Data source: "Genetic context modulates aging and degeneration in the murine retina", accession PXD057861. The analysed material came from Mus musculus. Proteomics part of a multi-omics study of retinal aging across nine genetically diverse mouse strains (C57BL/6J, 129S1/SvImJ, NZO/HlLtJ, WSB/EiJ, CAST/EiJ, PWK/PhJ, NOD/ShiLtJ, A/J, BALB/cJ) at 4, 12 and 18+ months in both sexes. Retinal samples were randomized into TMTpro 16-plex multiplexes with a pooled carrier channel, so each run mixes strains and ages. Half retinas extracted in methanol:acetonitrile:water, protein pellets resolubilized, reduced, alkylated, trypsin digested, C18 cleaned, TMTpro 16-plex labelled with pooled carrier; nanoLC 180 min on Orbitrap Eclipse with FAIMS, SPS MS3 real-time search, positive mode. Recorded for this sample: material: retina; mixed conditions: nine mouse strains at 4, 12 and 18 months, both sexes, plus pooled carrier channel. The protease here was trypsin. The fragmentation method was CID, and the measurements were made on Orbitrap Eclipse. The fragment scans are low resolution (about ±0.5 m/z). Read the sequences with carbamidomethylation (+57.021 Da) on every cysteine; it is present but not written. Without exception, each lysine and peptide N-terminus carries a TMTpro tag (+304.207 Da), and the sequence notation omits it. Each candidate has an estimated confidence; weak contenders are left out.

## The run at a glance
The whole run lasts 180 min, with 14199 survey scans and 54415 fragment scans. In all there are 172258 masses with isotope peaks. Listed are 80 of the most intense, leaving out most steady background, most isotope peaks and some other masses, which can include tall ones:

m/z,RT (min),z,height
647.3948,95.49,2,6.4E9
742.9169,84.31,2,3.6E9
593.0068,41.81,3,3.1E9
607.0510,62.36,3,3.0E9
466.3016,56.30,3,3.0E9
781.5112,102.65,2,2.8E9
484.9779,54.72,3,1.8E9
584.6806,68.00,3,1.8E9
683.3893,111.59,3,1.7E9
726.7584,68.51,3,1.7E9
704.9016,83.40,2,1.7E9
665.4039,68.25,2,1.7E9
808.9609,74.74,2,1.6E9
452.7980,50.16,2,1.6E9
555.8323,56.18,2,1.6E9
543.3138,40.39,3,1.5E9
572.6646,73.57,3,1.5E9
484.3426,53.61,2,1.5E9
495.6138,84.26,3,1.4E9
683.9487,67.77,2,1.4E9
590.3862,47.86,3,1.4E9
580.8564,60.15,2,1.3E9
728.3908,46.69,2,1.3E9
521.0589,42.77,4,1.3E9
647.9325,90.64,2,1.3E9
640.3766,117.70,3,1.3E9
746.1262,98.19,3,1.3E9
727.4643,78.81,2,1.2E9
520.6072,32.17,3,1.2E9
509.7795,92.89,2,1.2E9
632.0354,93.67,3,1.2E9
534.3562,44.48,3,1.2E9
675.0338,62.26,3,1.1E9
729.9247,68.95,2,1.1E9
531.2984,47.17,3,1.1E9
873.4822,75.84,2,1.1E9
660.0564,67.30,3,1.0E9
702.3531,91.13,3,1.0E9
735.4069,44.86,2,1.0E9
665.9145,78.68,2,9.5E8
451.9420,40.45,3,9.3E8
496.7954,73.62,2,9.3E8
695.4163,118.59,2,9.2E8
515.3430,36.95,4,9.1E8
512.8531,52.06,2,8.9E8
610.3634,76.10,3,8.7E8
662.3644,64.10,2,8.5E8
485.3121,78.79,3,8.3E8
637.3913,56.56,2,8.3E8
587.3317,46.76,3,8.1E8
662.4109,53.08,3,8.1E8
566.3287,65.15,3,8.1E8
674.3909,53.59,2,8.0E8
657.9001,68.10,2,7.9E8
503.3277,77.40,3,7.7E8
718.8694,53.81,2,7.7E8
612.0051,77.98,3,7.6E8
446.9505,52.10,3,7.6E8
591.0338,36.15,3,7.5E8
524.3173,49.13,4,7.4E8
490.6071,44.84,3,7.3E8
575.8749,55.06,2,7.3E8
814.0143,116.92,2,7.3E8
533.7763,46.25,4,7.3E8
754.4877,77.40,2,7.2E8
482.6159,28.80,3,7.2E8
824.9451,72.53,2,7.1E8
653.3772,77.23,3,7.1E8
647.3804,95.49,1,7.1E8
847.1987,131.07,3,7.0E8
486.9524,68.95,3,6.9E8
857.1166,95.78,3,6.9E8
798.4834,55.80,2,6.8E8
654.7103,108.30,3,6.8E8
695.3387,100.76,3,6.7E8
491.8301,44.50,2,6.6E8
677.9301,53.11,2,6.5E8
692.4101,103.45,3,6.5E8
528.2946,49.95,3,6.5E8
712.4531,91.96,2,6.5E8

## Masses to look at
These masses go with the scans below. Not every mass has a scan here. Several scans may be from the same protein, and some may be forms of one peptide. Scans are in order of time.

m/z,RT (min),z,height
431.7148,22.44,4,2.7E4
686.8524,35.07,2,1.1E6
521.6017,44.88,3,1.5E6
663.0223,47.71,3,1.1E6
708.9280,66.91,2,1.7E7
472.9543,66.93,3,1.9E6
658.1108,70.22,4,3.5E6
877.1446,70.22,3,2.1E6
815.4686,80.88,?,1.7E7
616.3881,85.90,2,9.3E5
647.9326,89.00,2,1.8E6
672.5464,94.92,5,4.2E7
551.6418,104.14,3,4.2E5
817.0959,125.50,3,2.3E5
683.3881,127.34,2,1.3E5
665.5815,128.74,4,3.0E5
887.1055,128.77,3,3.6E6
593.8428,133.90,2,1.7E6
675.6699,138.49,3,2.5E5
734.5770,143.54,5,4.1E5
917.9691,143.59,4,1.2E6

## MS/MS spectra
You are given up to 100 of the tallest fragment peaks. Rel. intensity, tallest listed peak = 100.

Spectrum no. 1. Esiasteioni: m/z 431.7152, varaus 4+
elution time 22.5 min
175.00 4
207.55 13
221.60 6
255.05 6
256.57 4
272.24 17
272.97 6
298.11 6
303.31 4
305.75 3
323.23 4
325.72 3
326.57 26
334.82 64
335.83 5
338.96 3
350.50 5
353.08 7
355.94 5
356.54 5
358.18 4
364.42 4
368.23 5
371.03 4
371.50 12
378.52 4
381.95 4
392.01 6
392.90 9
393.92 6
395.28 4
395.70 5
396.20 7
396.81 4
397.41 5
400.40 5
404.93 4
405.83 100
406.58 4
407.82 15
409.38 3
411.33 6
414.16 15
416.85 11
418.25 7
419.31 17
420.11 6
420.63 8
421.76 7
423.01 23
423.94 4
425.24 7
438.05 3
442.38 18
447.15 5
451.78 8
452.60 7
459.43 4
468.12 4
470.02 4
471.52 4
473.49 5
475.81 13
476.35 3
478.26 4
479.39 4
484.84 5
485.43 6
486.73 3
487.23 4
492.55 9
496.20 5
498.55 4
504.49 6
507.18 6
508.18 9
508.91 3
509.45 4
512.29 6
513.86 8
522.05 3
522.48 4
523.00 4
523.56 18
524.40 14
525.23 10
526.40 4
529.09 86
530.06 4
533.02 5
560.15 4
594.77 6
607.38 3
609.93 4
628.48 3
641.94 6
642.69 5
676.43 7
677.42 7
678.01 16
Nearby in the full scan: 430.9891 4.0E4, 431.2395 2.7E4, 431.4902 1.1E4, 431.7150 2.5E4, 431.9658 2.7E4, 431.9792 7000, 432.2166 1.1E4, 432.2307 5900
Assignments: 272.24: y2, 334.82: y5++, 371.50: y3, 442.38: b1, 508.18: y4, 529.09: b6++, 676.43: b3
Putative peptide: HAYHQDCHVPR 0.95
Source protein: PHD finger protein 1 (Phf1, Q9Z1B8)

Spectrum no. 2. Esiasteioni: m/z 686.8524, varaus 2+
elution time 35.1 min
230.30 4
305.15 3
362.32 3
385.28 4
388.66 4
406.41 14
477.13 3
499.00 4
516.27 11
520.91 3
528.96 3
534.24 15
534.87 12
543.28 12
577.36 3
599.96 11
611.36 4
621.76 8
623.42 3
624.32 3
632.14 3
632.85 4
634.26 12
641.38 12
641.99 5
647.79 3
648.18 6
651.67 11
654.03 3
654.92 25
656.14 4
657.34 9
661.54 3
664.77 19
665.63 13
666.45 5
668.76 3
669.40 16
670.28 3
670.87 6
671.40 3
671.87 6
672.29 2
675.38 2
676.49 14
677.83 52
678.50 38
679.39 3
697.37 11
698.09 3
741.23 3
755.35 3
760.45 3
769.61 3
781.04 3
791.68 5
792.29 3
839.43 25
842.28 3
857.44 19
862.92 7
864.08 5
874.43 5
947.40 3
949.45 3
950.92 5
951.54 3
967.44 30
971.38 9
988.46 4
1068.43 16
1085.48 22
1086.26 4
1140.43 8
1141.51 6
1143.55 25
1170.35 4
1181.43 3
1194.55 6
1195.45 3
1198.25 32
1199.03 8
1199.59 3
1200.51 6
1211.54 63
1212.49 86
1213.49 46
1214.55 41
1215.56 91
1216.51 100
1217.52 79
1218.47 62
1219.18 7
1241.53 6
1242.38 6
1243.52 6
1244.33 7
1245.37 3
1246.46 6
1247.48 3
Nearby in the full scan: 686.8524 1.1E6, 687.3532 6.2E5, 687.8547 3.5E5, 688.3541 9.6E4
Assignments: 385.28: y3-NH3, 406.41: b1, 516.27: y4 or b2-H2O, 534.24: b2, 669.40: a3, 676.49: y5, 677.83: p-H2O++, 697.37: b3, 839.43: y6, 857.44: b4, 967.44: y7, 971.38: b5, 1068.43: b6-NH3, 1085.48: b6
Putative peptide: TQYCNNIR 0.99
Source protein: Ubiquitin-like modifier-activating enzyme 1 (Uba1, Q02053)

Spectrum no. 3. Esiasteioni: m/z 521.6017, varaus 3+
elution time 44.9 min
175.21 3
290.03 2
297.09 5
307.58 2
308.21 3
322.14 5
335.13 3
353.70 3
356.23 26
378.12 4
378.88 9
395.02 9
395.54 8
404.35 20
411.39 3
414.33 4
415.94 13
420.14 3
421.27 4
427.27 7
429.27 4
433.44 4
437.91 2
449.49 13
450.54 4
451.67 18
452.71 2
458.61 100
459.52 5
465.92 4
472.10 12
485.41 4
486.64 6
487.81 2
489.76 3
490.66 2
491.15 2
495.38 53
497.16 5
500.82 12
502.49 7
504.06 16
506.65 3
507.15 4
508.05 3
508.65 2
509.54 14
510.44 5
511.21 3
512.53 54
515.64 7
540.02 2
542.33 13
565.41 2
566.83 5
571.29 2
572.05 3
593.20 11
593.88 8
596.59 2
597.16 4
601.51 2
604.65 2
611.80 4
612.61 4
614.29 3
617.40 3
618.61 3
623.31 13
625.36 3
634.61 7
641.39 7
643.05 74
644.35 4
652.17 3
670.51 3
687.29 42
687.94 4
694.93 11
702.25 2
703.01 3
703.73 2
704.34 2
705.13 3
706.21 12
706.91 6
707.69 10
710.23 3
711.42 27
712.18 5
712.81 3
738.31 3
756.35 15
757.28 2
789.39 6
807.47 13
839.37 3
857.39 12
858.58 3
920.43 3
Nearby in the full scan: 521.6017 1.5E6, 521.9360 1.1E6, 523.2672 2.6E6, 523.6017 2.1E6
Assignments: 175.21: y1, 290.03: y2, 378.88: y6++, 404.35: b5++, 427.27: y3, 451.67: b6-H2O++, 542.33: y4, 593.20: b3, 643.05: y5, 694.93: b10++, 706.21: b4, 756.35: y6, 757.28: y6 M+1, 807.47: b5, 857.39: y7, 858.58: y7 M+1, 920.43: b6
Putative peptide: GACLTLTDHDR 0.99
Source protein: Trafficking protein particle complex 8 (Trappc8, A0A286YCX6)

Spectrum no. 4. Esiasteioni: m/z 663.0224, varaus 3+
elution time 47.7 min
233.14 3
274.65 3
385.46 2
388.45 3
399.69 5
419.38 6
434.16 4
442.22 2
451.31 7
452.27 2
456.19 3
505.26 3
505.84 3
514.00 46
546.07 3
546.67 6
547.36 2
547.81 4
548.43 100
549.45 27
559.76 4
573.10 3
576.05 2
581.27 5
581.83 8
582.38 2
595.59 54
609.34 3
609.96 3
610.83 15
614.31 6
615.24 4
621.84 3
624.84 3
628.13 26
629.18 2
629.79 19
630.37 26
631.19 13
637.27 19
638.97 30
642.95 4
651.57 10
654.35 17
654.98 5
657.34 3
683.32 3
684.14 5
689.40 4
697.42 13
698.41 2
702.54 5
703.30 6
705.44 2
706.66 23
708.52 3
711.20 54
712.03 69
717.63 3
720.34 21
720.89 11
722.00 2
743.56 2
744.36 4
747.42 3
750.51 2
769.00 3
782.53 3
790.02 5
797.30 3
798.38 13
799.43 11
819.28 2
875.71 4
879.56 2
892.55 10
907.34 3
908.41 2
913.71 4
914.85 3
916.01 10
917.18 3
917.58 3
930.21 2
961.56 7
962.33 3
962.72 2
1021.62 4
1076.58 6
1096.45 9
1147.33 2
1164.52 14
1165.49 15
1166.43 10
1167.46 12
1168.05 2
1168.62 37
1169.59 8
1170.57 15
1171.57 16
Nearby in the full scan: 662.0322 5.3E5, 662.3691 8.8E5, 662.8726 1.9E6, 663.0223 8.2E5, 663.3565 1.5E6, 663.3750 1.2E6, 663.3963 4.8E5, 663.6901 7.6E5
Assignments: 451.31: y1, 452.27: y1 M+1, 514.00: b6++, 548.43: y2, 549.45: y2 M+1, 595.59: y7++ or b7++, 629.79: b8-H2O++, 638.97: b8++, 683.32: b3, 711.20: y3, 720.34: b9++, 797.30: b4, 798.38: y4, 961.56: y5, 1076.58: y6, 1171.57: b7-H2O
Putative peptide: IQHNNDYSYPK 0.99
Source protein: Trafficking protein particle complex 8 (Trappc8, A0A286YCX6)

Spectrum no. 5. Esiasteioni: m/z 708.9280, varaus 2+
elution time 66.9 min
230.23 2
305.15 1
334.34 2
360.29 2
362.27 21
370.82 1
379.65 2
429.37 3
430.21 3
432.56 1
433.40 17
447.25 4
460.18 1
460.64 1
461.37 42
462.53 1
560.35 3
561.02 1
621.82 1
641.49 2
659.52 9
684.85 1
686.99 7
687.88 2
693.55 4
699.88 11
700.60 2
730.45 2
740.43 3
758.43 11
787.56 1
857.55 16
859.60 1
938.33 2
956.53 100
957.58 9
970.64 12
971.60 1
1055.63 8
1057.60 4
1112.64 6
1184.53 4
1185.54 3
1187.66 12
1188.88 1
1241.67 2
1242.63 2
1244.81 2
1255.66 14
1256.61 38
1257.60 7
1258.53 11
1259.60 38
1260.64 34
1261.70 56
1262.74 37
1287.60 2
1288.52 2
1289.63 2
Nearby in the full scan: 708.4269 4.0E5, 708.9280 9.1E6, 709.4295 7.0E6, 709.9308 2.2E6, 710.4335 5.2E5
Assignments: 334.34: a1, 360.29: y3, 362.27: b1, 433.40: a2, 447.25: y4, 461.37: b2, 462.53: b2 M+1, 560.35: y5, 659.52: b4 or y6, 699.88: p-H2O++, 758.43: y7, 857.55: b6, 956.53: y9, 957.58: y9 M+1, 970.64: b7, 971.60: b7 M+1, 1055.63: y10, 1057.60: b8, 1242.63: b10
Putative peptide: GVPTVVISQGR 0.99
Source protein: Dihydropyrimidinase-related protein 4 (Dpysl4, O35098)

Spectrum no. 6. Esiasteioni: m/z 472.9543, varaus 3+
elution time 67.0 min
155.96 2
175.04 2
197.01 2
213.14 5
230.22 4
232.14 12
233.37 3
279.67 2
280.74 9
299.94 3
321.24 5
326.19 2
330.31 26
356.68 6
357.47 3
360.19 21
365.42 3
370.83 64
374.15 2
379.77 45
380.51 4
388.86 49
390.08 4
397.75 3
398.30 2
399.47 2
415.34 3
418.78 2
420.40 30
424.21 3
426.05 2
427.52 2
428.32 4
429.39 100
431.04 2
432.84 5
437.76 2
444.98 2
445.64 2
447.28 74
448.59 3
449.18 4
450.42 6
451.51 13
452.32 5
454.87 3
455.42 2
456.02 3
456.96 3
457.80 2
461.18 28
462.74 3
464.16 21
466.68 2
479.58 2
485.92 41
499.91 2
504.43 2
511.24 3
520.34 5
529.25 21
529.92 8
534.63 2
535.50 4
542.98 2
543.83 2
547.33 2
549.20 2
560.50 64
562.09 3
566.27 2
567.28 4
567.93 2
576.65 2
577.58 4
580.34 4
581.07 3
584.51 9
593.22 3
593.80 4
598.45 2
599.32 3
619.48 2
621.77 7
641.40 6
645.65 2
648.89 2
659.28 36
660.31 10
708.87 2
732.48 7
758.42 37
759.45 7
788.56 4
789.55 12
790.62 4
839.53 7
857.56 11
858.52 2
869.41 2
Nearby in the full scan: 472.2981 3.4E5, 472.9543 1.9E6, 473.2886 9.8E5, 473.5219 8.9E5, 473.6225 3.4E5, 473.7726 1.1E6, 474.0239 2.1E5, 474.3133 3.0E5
Same neutral mass as scan 5, at another charge and at about the same time. Shared peaks include scan 5's b2, b6, y3, y4 and y5.
Assignments: 232.14: y2, 280.74: y5++, 330.31: y6++, 360.19: y3, 370.83: b5-H2O++ or y7-H2O++, 379.77: y7++ or b5++, 420.40: b6-H2O++, 429.39: b6++, 447.28: y4, 461.18: b2, 485.92: b7++, 529.25: b8++, 560.50: y5, 584.51: b9-H2O++, 659.28: y6 or b4, 758.42: y7 or b5, 857.56: b6, 858.52: b6 M+1
Putative peptide: GVPTVVISQGR 0.99
Source protein: Dihydropyrimidinase-related protein 4 (Dpysl4, O35098)

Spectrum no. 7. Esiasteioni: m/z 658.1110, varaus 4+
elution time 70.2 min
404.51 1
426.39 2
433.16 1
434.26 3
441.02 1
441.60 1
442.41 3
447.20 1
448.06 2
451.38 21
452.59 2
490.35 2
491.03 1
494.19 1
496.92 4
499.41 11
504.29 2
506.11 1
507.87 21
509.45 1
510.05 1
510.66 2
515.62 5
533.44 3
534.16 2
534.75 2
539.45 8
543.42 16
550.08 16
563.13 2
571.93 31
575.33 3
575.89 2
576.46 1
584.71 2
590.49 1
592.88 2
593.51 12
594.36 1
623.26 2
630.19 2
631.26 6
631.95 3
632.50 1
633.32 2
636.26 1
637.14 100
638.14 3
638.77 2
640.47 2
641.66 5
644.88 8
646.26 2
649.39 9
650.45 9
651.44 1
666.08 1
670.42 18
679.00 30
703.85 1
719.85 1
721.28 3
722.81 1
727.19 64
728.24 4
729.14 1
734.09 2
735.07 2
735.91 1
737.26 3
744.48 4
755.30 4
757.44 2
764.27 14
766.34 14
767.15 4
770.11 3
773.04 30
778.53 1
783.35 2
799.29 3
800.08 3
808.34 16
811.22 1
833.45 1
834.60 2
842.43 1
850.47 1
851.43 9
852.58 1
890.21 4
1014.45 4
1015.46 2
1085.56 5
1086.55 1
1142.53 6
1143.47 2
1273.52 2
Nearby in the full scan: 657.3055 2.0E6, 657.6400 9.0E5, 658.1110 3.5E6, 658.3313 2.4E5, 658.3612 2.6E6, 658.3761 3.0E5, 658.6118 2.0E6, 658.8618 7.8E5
Assignments: 434.26: y1-NH3, 442.41: y2++, 451.38: y1, 499.41: y3++, 507.87: b6++, 533.44: b2, 539.45: y10+++, 543.42: b7++, 550.08: y4++, 571.93: b8++, 593.51: y5++, 637.14: b9++, 650.45: y6++, 679.00: y7++, 737.26: b4, 744.48: y8++, 764.27: y9-H2O++ or y9-NH3++, 766.34: b12++, 773.04: y9++, 808.34: y10++ or b13-H2O++, 851.43: b5, 852.58: b5 M+1, 890.21: y11++, 1014.45: b6, 1015.46: b6 M+1, 1085.56: b7, 1086.55: b7 M+1, 1142.53: b8, 1143.47: b8 M+1, 1273.52: b9
Putative peptide: VEGFNYAGMGNSTNKK 0.99
Source protein: ATP-dependent RNA helicase A (Dhx9, O70133)

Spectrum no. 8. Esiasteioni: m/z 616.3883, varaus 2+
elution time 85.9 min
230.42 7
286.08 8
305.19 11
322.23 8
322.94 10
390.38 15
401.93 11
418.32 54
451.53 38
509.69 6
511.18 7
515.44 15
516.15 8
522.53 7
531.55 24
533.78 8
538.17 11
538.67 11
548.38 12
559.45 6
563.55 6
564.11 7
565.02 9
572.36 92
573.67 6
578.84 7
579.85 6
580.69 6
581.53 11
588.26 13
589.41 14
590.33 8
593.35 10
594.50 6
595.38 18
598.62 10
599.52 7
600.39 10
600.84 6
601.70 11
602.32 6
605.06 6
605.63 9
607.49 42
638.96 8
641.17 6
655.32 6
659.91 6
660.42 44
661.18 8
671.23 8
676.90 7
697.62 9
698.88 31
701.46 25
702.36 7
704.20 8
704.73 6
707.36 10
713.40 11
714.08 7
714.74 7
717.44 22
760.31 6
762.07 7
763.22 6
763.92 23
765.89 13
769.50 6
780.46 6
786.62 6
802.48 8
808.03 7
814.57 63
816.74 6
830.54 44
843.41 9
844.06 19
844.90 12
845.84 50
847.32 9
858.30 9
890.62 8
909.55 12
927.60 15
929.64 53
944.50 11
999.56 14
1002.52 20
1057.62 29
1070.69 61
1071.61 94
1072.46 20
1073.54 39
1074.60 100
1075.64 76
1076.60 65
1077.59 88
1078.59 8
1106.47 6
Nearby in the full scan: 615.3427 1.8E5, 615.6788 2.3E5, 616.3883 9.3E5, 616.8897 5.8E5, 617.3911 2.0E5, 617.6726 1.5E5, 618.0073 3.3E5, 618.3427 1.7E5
Assignments: 286.08: y2-NH3, 390.38: a1, 418.32: b1, 515.44: y4, 531.55: b2, 572.36: y5, 607.49: p-H2O++, 660.42: b3, 701.46: y6, 702.36: y6 M+1, 717.44: b4, 814.57: y7, 830.54: b5, 929.64: b6, 1057.62: b7
Putative peptide: LLEGIVQR 0.99
Source protein: Tripartite motif-containing protein 67 (Trim67, Q505D9)

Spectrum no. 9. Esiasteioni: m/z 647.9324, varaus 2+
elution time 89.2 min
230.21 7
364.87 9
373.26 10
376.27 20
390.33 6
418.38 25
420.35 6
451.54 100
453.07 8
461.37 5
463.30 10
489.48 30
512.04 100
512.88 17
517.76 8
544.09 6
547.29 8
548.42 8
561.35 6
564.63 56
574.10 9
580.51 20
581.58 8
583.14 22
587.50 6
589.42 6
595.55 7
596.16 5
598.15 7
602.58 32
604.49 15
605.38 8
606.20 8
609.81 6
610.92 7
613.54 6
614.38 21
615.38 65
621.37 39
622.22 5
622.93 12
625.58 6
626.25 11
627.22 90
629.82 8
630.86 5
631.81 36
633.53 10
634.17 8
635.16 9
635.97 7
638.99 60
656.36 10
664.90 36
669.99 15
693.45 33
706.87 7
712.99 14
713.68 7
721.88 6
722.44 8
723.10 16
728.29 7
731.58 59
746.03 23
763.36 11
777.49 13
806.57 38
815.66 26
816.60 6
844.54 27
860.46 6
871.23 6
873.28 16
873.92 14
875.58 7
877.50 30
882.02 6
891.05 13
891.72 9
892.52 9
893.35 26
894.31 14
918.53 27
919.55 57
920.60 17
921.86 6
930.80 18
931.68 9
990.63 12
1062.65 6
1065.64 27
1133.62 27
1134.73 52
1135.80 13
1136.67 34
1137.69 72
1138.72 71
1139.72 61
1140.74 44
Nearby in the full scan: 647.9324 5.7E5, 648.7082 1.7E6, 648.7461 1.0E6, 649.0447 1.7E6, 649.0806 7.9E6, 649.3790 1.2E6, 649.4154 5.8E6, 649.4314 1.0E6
Assignments: no ion series assigned
Putative peptide: unidentified

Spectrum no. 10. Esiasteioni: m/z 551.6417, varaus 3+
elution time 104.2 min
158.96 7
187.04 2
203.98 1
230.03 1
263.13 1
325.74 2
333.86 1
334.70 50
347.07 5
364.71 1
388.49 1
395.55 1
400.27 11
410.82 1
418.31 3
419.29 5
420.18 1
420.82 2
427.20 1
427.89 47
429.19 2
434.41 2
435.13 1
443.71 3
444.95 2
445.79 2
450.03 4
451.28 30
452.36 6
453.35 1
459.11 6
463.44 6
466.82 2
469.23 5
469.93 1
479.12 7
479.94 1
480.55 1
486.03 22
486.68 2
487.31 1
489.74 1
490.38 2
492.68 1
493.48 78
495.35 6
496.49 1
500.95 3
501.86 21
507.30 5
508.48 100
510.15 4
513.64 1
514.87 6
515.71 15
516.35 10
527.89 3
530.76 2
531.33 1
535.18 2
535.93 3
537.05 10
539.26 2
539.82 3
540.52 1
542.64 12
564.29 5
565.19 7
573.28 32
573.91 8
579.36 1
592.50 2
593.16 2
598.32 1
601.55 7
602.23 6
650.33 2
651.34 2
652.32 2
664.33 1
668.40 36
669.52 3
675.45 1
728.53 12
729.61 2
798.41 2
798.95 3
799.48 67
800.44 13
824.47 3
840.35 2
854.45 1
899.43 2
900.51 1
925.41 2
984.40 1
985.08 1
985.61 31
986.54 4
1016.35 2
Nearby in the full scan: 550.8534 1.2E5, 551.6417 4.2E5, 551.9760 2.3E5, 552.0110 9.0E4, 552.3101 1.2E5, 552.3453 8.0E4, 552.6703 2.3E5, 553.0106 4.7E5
Assignments: 334.70: y3++, 400.27: b4++, 427.89: y4++, 451.28: y1, 463.44: y5++, 493.48: b5++, 508.48: y2, 573.28: b6++, 601.55: y7++, 668.40: y3, 669.52: y3 M+1, 728.53: b3, 729.61: b3 M+1, 799.48: b4, 800.44: b4 M+1, 925.41: y5, 985.61: b5, 986.54: b5 M+1
Putative peptide: FLYAWCGK 0.99
Source protein: ATP-dependent RNA helicase A (Dhx9, O70133)

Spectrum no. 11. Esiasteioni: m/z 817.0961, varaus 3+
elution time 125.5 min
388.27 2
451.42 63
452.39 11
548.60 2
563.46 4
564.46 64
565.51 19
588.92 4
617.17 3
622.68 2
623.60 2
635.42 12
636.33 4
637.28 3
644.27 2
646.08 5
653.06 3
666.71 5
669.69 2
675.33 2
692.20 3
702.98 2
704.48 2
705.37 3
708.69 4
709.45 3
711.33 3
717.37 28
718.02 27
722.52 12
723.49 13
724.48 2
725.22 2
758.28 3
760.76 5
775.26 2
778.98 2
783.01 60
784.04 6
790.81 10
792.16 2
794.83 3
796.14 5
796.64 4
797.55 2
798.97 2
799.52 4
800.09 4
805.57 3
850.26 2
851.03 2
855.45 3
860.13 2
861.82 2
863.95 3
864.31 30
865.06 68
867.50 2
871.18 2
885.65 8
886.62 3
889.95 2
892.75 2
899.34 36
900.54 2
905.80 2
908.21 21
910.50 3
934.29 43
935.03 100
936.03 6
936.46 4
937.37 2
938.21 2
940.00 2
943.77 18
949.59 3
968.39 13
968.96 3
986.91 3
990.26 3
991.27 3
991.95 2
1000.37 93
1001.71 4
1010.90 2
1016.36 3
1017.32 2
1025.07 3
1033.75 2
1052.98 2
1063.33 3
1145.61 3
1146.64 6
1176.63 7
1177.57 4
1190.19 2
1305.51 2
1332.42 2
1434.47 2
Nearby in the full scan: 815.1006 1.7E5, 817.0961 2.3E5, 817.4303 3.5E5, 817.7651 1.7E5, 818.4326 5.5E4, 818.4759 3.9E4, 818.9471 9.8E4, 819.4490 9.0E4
Assignments: 451.42: y1, 452.39: y1 M+1, 564.46: y2, 565.51: y2 M+1, 635.42: y3, 636.33: y3 M+1, 704.48: y4-H2O, 717.37: b9++, 722.52: y4, 723.49: b3, 724.48: b3 M+1, 783.01: b10++, 864.31: y12++ or b11++, 885.65: y5, 886.62: y5 M+1, 908.21: b12++, 943.77: b13++, 949.59: b5, 1000.37: b14++, 1145.61: y7, 1176.63: b7, 1177.57: b7 M+1
Putative peptide: WMTPENIQEMYSAIK 0.99
Source protein: Transmembrane prolyl 4-hydroxylase (P4htm, Q8BG58)

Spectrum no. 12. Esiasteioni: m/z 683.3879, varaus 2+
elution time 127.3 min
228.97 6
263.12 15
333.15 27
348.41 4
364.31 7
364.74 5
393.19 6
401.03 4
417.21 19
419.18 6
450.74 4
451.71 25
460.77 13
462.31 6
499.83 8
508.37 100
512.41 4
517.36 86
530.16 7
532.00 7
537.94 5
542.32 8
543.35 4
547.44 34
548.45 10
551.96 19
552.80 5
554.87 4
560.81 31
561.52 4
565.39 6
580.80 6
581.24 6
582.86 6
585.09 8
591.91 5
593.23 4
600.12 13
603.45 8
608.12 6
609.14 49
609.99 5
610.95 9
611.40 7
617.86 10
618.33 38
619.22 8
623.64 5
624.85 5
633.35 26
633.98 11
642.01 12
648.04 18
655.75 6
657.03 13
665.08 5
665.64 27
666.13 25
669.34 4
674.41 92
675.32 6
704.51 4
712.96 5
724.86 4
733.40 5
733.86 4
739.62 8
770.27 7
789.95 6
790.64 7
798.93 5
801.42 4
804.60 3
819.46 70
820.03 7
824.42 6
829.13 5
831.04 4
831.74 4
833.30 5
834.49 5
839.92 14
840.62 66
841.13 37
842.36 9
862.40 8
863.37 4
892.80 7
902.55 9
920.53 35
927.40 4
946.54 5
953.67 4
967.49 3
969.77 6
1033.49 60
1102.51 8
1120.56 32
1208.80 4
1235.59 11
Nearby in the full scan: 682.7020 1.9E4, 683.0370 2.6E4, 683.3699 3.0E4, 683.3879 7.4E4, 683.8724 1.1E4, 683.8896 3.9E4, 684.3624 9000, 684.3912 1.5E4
Assignments: 333.15: y3, 419.18: b1, 547.44: y5, 548.45: y5 M+1, 633.35: b3, 674.41: p-H2O++, 733.40: y6, 801.42: b4-H2O, 819.46: b4, 902.55: b5-H2O, 920.53: b5, 1033.49: b6, 1102.51: b7-H2O, 1120.56: b7
Putative peptide: NLTWTLSNL 0.99
Source protein: Importin subunit alpha-1 (Kpna2, P52293)

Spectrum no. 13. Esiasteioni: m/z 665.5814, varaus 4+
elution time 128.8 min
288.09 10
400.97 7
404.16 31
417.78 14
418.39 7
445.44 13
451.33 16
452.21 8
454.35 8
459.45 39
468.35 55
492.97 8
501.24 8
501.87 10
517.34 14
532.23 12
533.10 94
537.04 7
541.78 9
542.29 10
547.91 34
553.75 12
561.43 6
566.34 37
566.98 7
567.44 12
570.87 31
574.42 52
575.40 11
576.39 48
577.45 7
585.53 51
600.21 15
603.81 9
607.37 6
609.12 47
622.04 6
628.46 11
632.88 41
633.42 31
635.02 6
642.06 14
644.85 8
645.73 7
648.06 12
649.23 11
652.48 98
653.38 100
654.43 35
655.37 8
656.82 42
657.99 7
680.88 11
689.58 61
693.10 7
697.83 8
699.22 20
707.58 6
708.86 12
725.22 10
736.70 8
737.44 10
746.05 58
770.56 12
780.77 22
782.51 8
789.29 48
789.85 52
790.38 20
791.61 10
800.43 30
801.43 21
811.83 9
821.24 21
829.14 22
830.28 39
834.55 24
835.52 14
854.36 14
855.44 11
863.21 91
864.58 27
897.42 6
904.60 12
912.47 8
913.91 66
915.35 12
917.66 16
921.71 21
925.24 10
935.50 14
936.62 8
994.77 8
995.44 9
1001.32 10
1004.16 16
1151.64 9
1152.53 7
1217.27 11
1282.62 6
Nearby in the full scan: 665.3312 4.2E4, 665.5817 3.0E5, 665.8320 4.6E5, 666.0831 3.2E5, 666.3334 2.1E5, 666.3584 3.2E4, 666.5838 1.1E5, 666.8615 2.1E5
Assignments: 400.97: y6++, 451.33: y3, 501.24: y8++, 517.34: b2, 566.34: y4, 574.42: b3, 575.40: b3 M+1, 609.12: y10++, 653.38: y5, 654.43: y5 M+1, 689.58: y11++, 746.05: y12++, 770.56: b11-H2O++, 789.29: y13++, 800.43: y6, 830.28: b12++, 834.55: b5, 835.52: b5 M+1, 863.21: y14++, 864.58: b13-H2O++, 897.42: y7-NH3, 921.71: b14-H2O++, 935.50: b6, 936.62: b6 M+1, 1004.16: b15++, 1151.64: b8-H2O, 1152.53: b8-H2O M+1, 1282.62: b9
Putative peptide: VLGPYTFSICDTSNFSDYIR 0.99
Source protein: Ubiquitin-like modifier-activating enzyme 1 (Uba1, Q02053)

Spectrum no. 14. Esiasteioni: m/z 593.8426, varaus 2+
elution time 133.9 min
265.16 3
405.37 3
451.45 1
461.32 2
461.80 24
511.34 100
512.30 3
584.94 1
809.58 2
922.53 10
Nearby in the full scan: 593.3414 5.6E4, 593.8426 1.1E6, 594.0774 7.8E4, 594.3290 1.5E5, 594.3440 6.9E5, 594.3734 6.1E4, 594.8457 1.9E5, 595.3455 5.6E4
Assignments: 265.16: y2, 461.32: b2, 809.58: b5, 922.53: b6
Putative peptide: GVNSFLVF 0.90
Source protein: Dihydropyrimidinase-related protein 4 (Dpysl4, O35098)

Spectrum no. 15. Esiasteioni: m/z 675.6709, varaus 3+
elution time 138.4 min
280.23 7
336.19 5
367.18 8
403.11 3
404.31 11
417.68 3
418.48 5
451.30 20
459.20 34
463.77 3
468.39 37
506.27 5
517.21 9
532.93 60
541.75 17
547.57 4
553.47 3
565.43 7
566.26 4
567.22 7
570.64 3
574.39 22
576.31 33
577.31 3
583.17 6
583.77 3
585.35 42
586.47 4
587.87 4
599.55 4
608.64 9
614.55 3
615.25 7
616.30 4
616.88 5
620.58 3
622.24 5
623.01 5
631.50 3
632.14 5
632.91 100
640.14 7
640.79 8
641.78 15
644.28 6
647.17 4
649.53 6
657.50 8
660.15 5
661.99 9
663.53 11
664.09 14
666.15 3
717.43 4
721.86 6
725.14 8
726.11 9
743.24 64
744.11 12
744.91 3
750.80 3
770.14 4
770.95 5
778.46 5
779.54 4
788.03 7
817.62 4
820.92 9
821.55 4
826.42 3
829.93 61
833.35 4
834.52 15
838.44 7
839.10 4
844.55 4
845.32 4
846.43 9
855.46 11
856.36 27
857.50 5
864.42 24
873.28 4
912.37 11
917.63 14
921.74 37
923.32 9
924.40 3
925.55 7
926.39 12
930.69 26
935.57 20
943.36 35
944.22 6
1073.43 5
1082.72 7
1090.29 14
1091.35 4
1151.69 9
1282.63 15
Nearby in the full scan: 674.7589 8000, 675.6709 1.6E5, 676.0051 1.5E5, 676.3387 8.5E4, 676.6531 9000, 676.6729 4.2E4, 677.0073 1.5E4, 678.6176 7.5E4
Relative to scan 13, this peptide measures about 634.31 Da lighter. Shared peaks include that scan's b3, b5, b6, b9 and b12++.
Assignments: 280.23: y2, 367.18: y3, 404.31: b1, 468.39: y4 or b6++, 532.93: b7-H2O++, 541.75: b7++, 574.39: b3, 576.31: b8-H2O++, 583.17: y5, 585.35: b8++, 632.91: b9-H2O++, 641.78: b9++, 721.86: b10++, 743.24: y6, 744.11: y6 M+1, 820.92: b12-H2O++, 829.93: b12++, 834.52: b5, 856.36: y7, 857.50: y7 M+1, 864.42: b13-H2O++, 917.63: b6-H2O, 921.74: b14-H2O++, 926.39: y8-NH3, 930.69: b14++, 935.57: b6, 943.36: y8, 944.22: y8 M+1, 1082.72: b7, 1151.69: b8-H2O, 1282.63: b9
Putative peptide: VLGPYTFSICDTSNF 0.99
Source protein: Ubiquitin-like modifier-activating enzyme 1 (Uba1, Q02053)

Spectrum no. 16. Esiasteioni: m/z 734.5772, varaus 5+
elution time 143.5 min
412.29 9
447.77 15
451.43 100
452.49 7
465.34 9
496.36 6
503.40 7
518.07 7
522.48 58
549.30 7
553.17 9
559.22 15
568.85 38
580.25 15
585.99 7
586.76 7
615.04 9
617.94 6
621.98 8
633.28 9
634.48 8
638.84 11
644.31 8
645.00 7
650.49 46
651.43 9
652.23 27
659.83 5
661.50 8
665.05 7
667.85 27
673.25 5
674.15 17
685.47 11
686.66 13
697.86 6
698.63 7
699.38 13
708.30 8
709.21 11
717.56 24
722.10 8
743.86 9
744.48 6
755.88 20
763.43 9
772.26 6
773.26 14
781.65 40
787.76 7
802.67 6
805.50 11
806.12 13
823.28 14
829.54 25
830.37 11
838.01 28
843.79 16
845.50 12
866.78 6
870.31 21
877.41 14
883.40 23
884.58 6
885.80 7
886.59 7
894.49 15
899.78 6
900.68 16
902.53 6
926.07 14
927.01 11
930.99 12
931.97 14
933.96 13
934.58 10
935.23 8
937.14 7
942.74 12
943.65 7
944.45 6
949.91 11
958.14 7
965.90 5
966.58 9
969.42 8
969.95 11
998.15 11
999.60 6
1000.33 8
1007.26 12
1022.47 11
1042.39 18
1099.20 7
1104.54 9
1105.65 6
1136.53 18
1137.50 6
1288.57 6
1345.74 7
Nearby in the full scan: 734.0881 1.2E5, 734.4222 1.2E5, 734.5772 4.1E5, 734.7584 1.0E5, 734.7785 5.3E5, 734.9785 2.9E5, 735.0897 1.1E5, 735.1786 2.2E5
Assignments: 451.43: y1, 452.49: y1 M+1, 465.34: b1, 503.40: y6++, 522.48: y2, 568.85: b7++, 580.25: b2, 650.49: y3, 651.43: y3 M+1, 763.43: y4, 781.65: b12++, 877.41: b5-NH3, 894.49: b5, 998.15: y15++, 1022.47: b6, 1136.53: b7, 1137.50: b7 M+1
Putative peptide: CDQDAQNPLSAGLQGACLMETVELLQAK 0.99
Source protein: Dynactin subunit 2 (Dctn2, Q99KJ8)

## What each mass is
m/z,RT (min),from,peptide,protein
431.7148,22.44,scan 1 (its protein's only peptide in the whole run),HAYHQDCHVPR,Phf1 (rests on one peptide)
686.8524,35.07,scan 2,TQYCNNIR,Uba1
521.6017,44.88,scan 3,GACLTLTDHDR,Trappc8
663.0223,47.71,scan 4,IQHNNDYSYPK,Trappc8
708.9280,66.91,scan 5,GVPTVVISQGR,Dpysl4
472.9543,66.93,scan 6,GVPTVVISQGR,Dpysl4
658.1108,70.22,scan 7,VEGFNYAGMGNSTNKK,Dhx9
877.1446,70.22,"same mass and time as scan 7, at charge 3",VEGFNYAGMGNSTNKK,Dhx9
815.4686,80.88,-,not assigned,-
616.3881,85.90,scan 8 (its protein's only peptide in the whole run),LLEGIVQR,Trim67 (rests on one peptide)
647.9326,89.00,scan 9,not assigned,-
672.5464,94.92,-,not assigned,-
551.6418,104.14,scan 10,FLYAWCGK,Dhx9
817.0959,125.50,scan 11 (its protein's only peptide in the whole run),WMTPENIQEMYSAIK,P4htm (rests on one peptide)
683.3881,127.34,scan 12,NLTWTLSNL,Kpna2
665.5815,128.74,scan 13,VLGPYTFSICDTSNFSDYIR,Uba1
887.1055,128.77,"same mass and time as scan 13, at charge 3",VLGPYTFSICDTSNFSDYIR,Uba1
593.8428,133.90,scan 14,GVNSFLVF,Dpysl4
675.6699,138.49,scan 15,VLGPYTFSICDTSNF,Uba1
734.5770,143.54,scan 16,CDQDAQNPLSAGLQGACLMETVELLQAK,Dctn2
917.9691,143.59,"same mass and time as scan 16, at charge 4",CDQDAQNPLSAGLQGACLMETVELLQAK,Dctn2

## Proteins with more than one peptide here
- Scans 2, 13 and 15: 3 peptides of Ubiquitin-like modifier-activating enzyme 1 (Uba1, Q02053). These scans cover residues 269-288 and 716-723 of its 1058 residues.
- Scans 3 and 4: 2 peptides of Trafficking protein particle complex 8 (Trappc8, A0A286YCX6). These scans cover residues 173-183 and 337-347 of its 1437 residues.
- Scans 5, 6 and 14: 2 peptides of Dihydropyrimidinase-related protein 4 (Dpysl4, O35098). These scans cover residues 160-167 and 441-451 of its 572 residues.
- Scans 7 and 10: 2 peptides of ATP-dependent RNA helicase A (Dhx9, O70133). These scans cover residues 7-14 and 40-55 of its 1380 residues.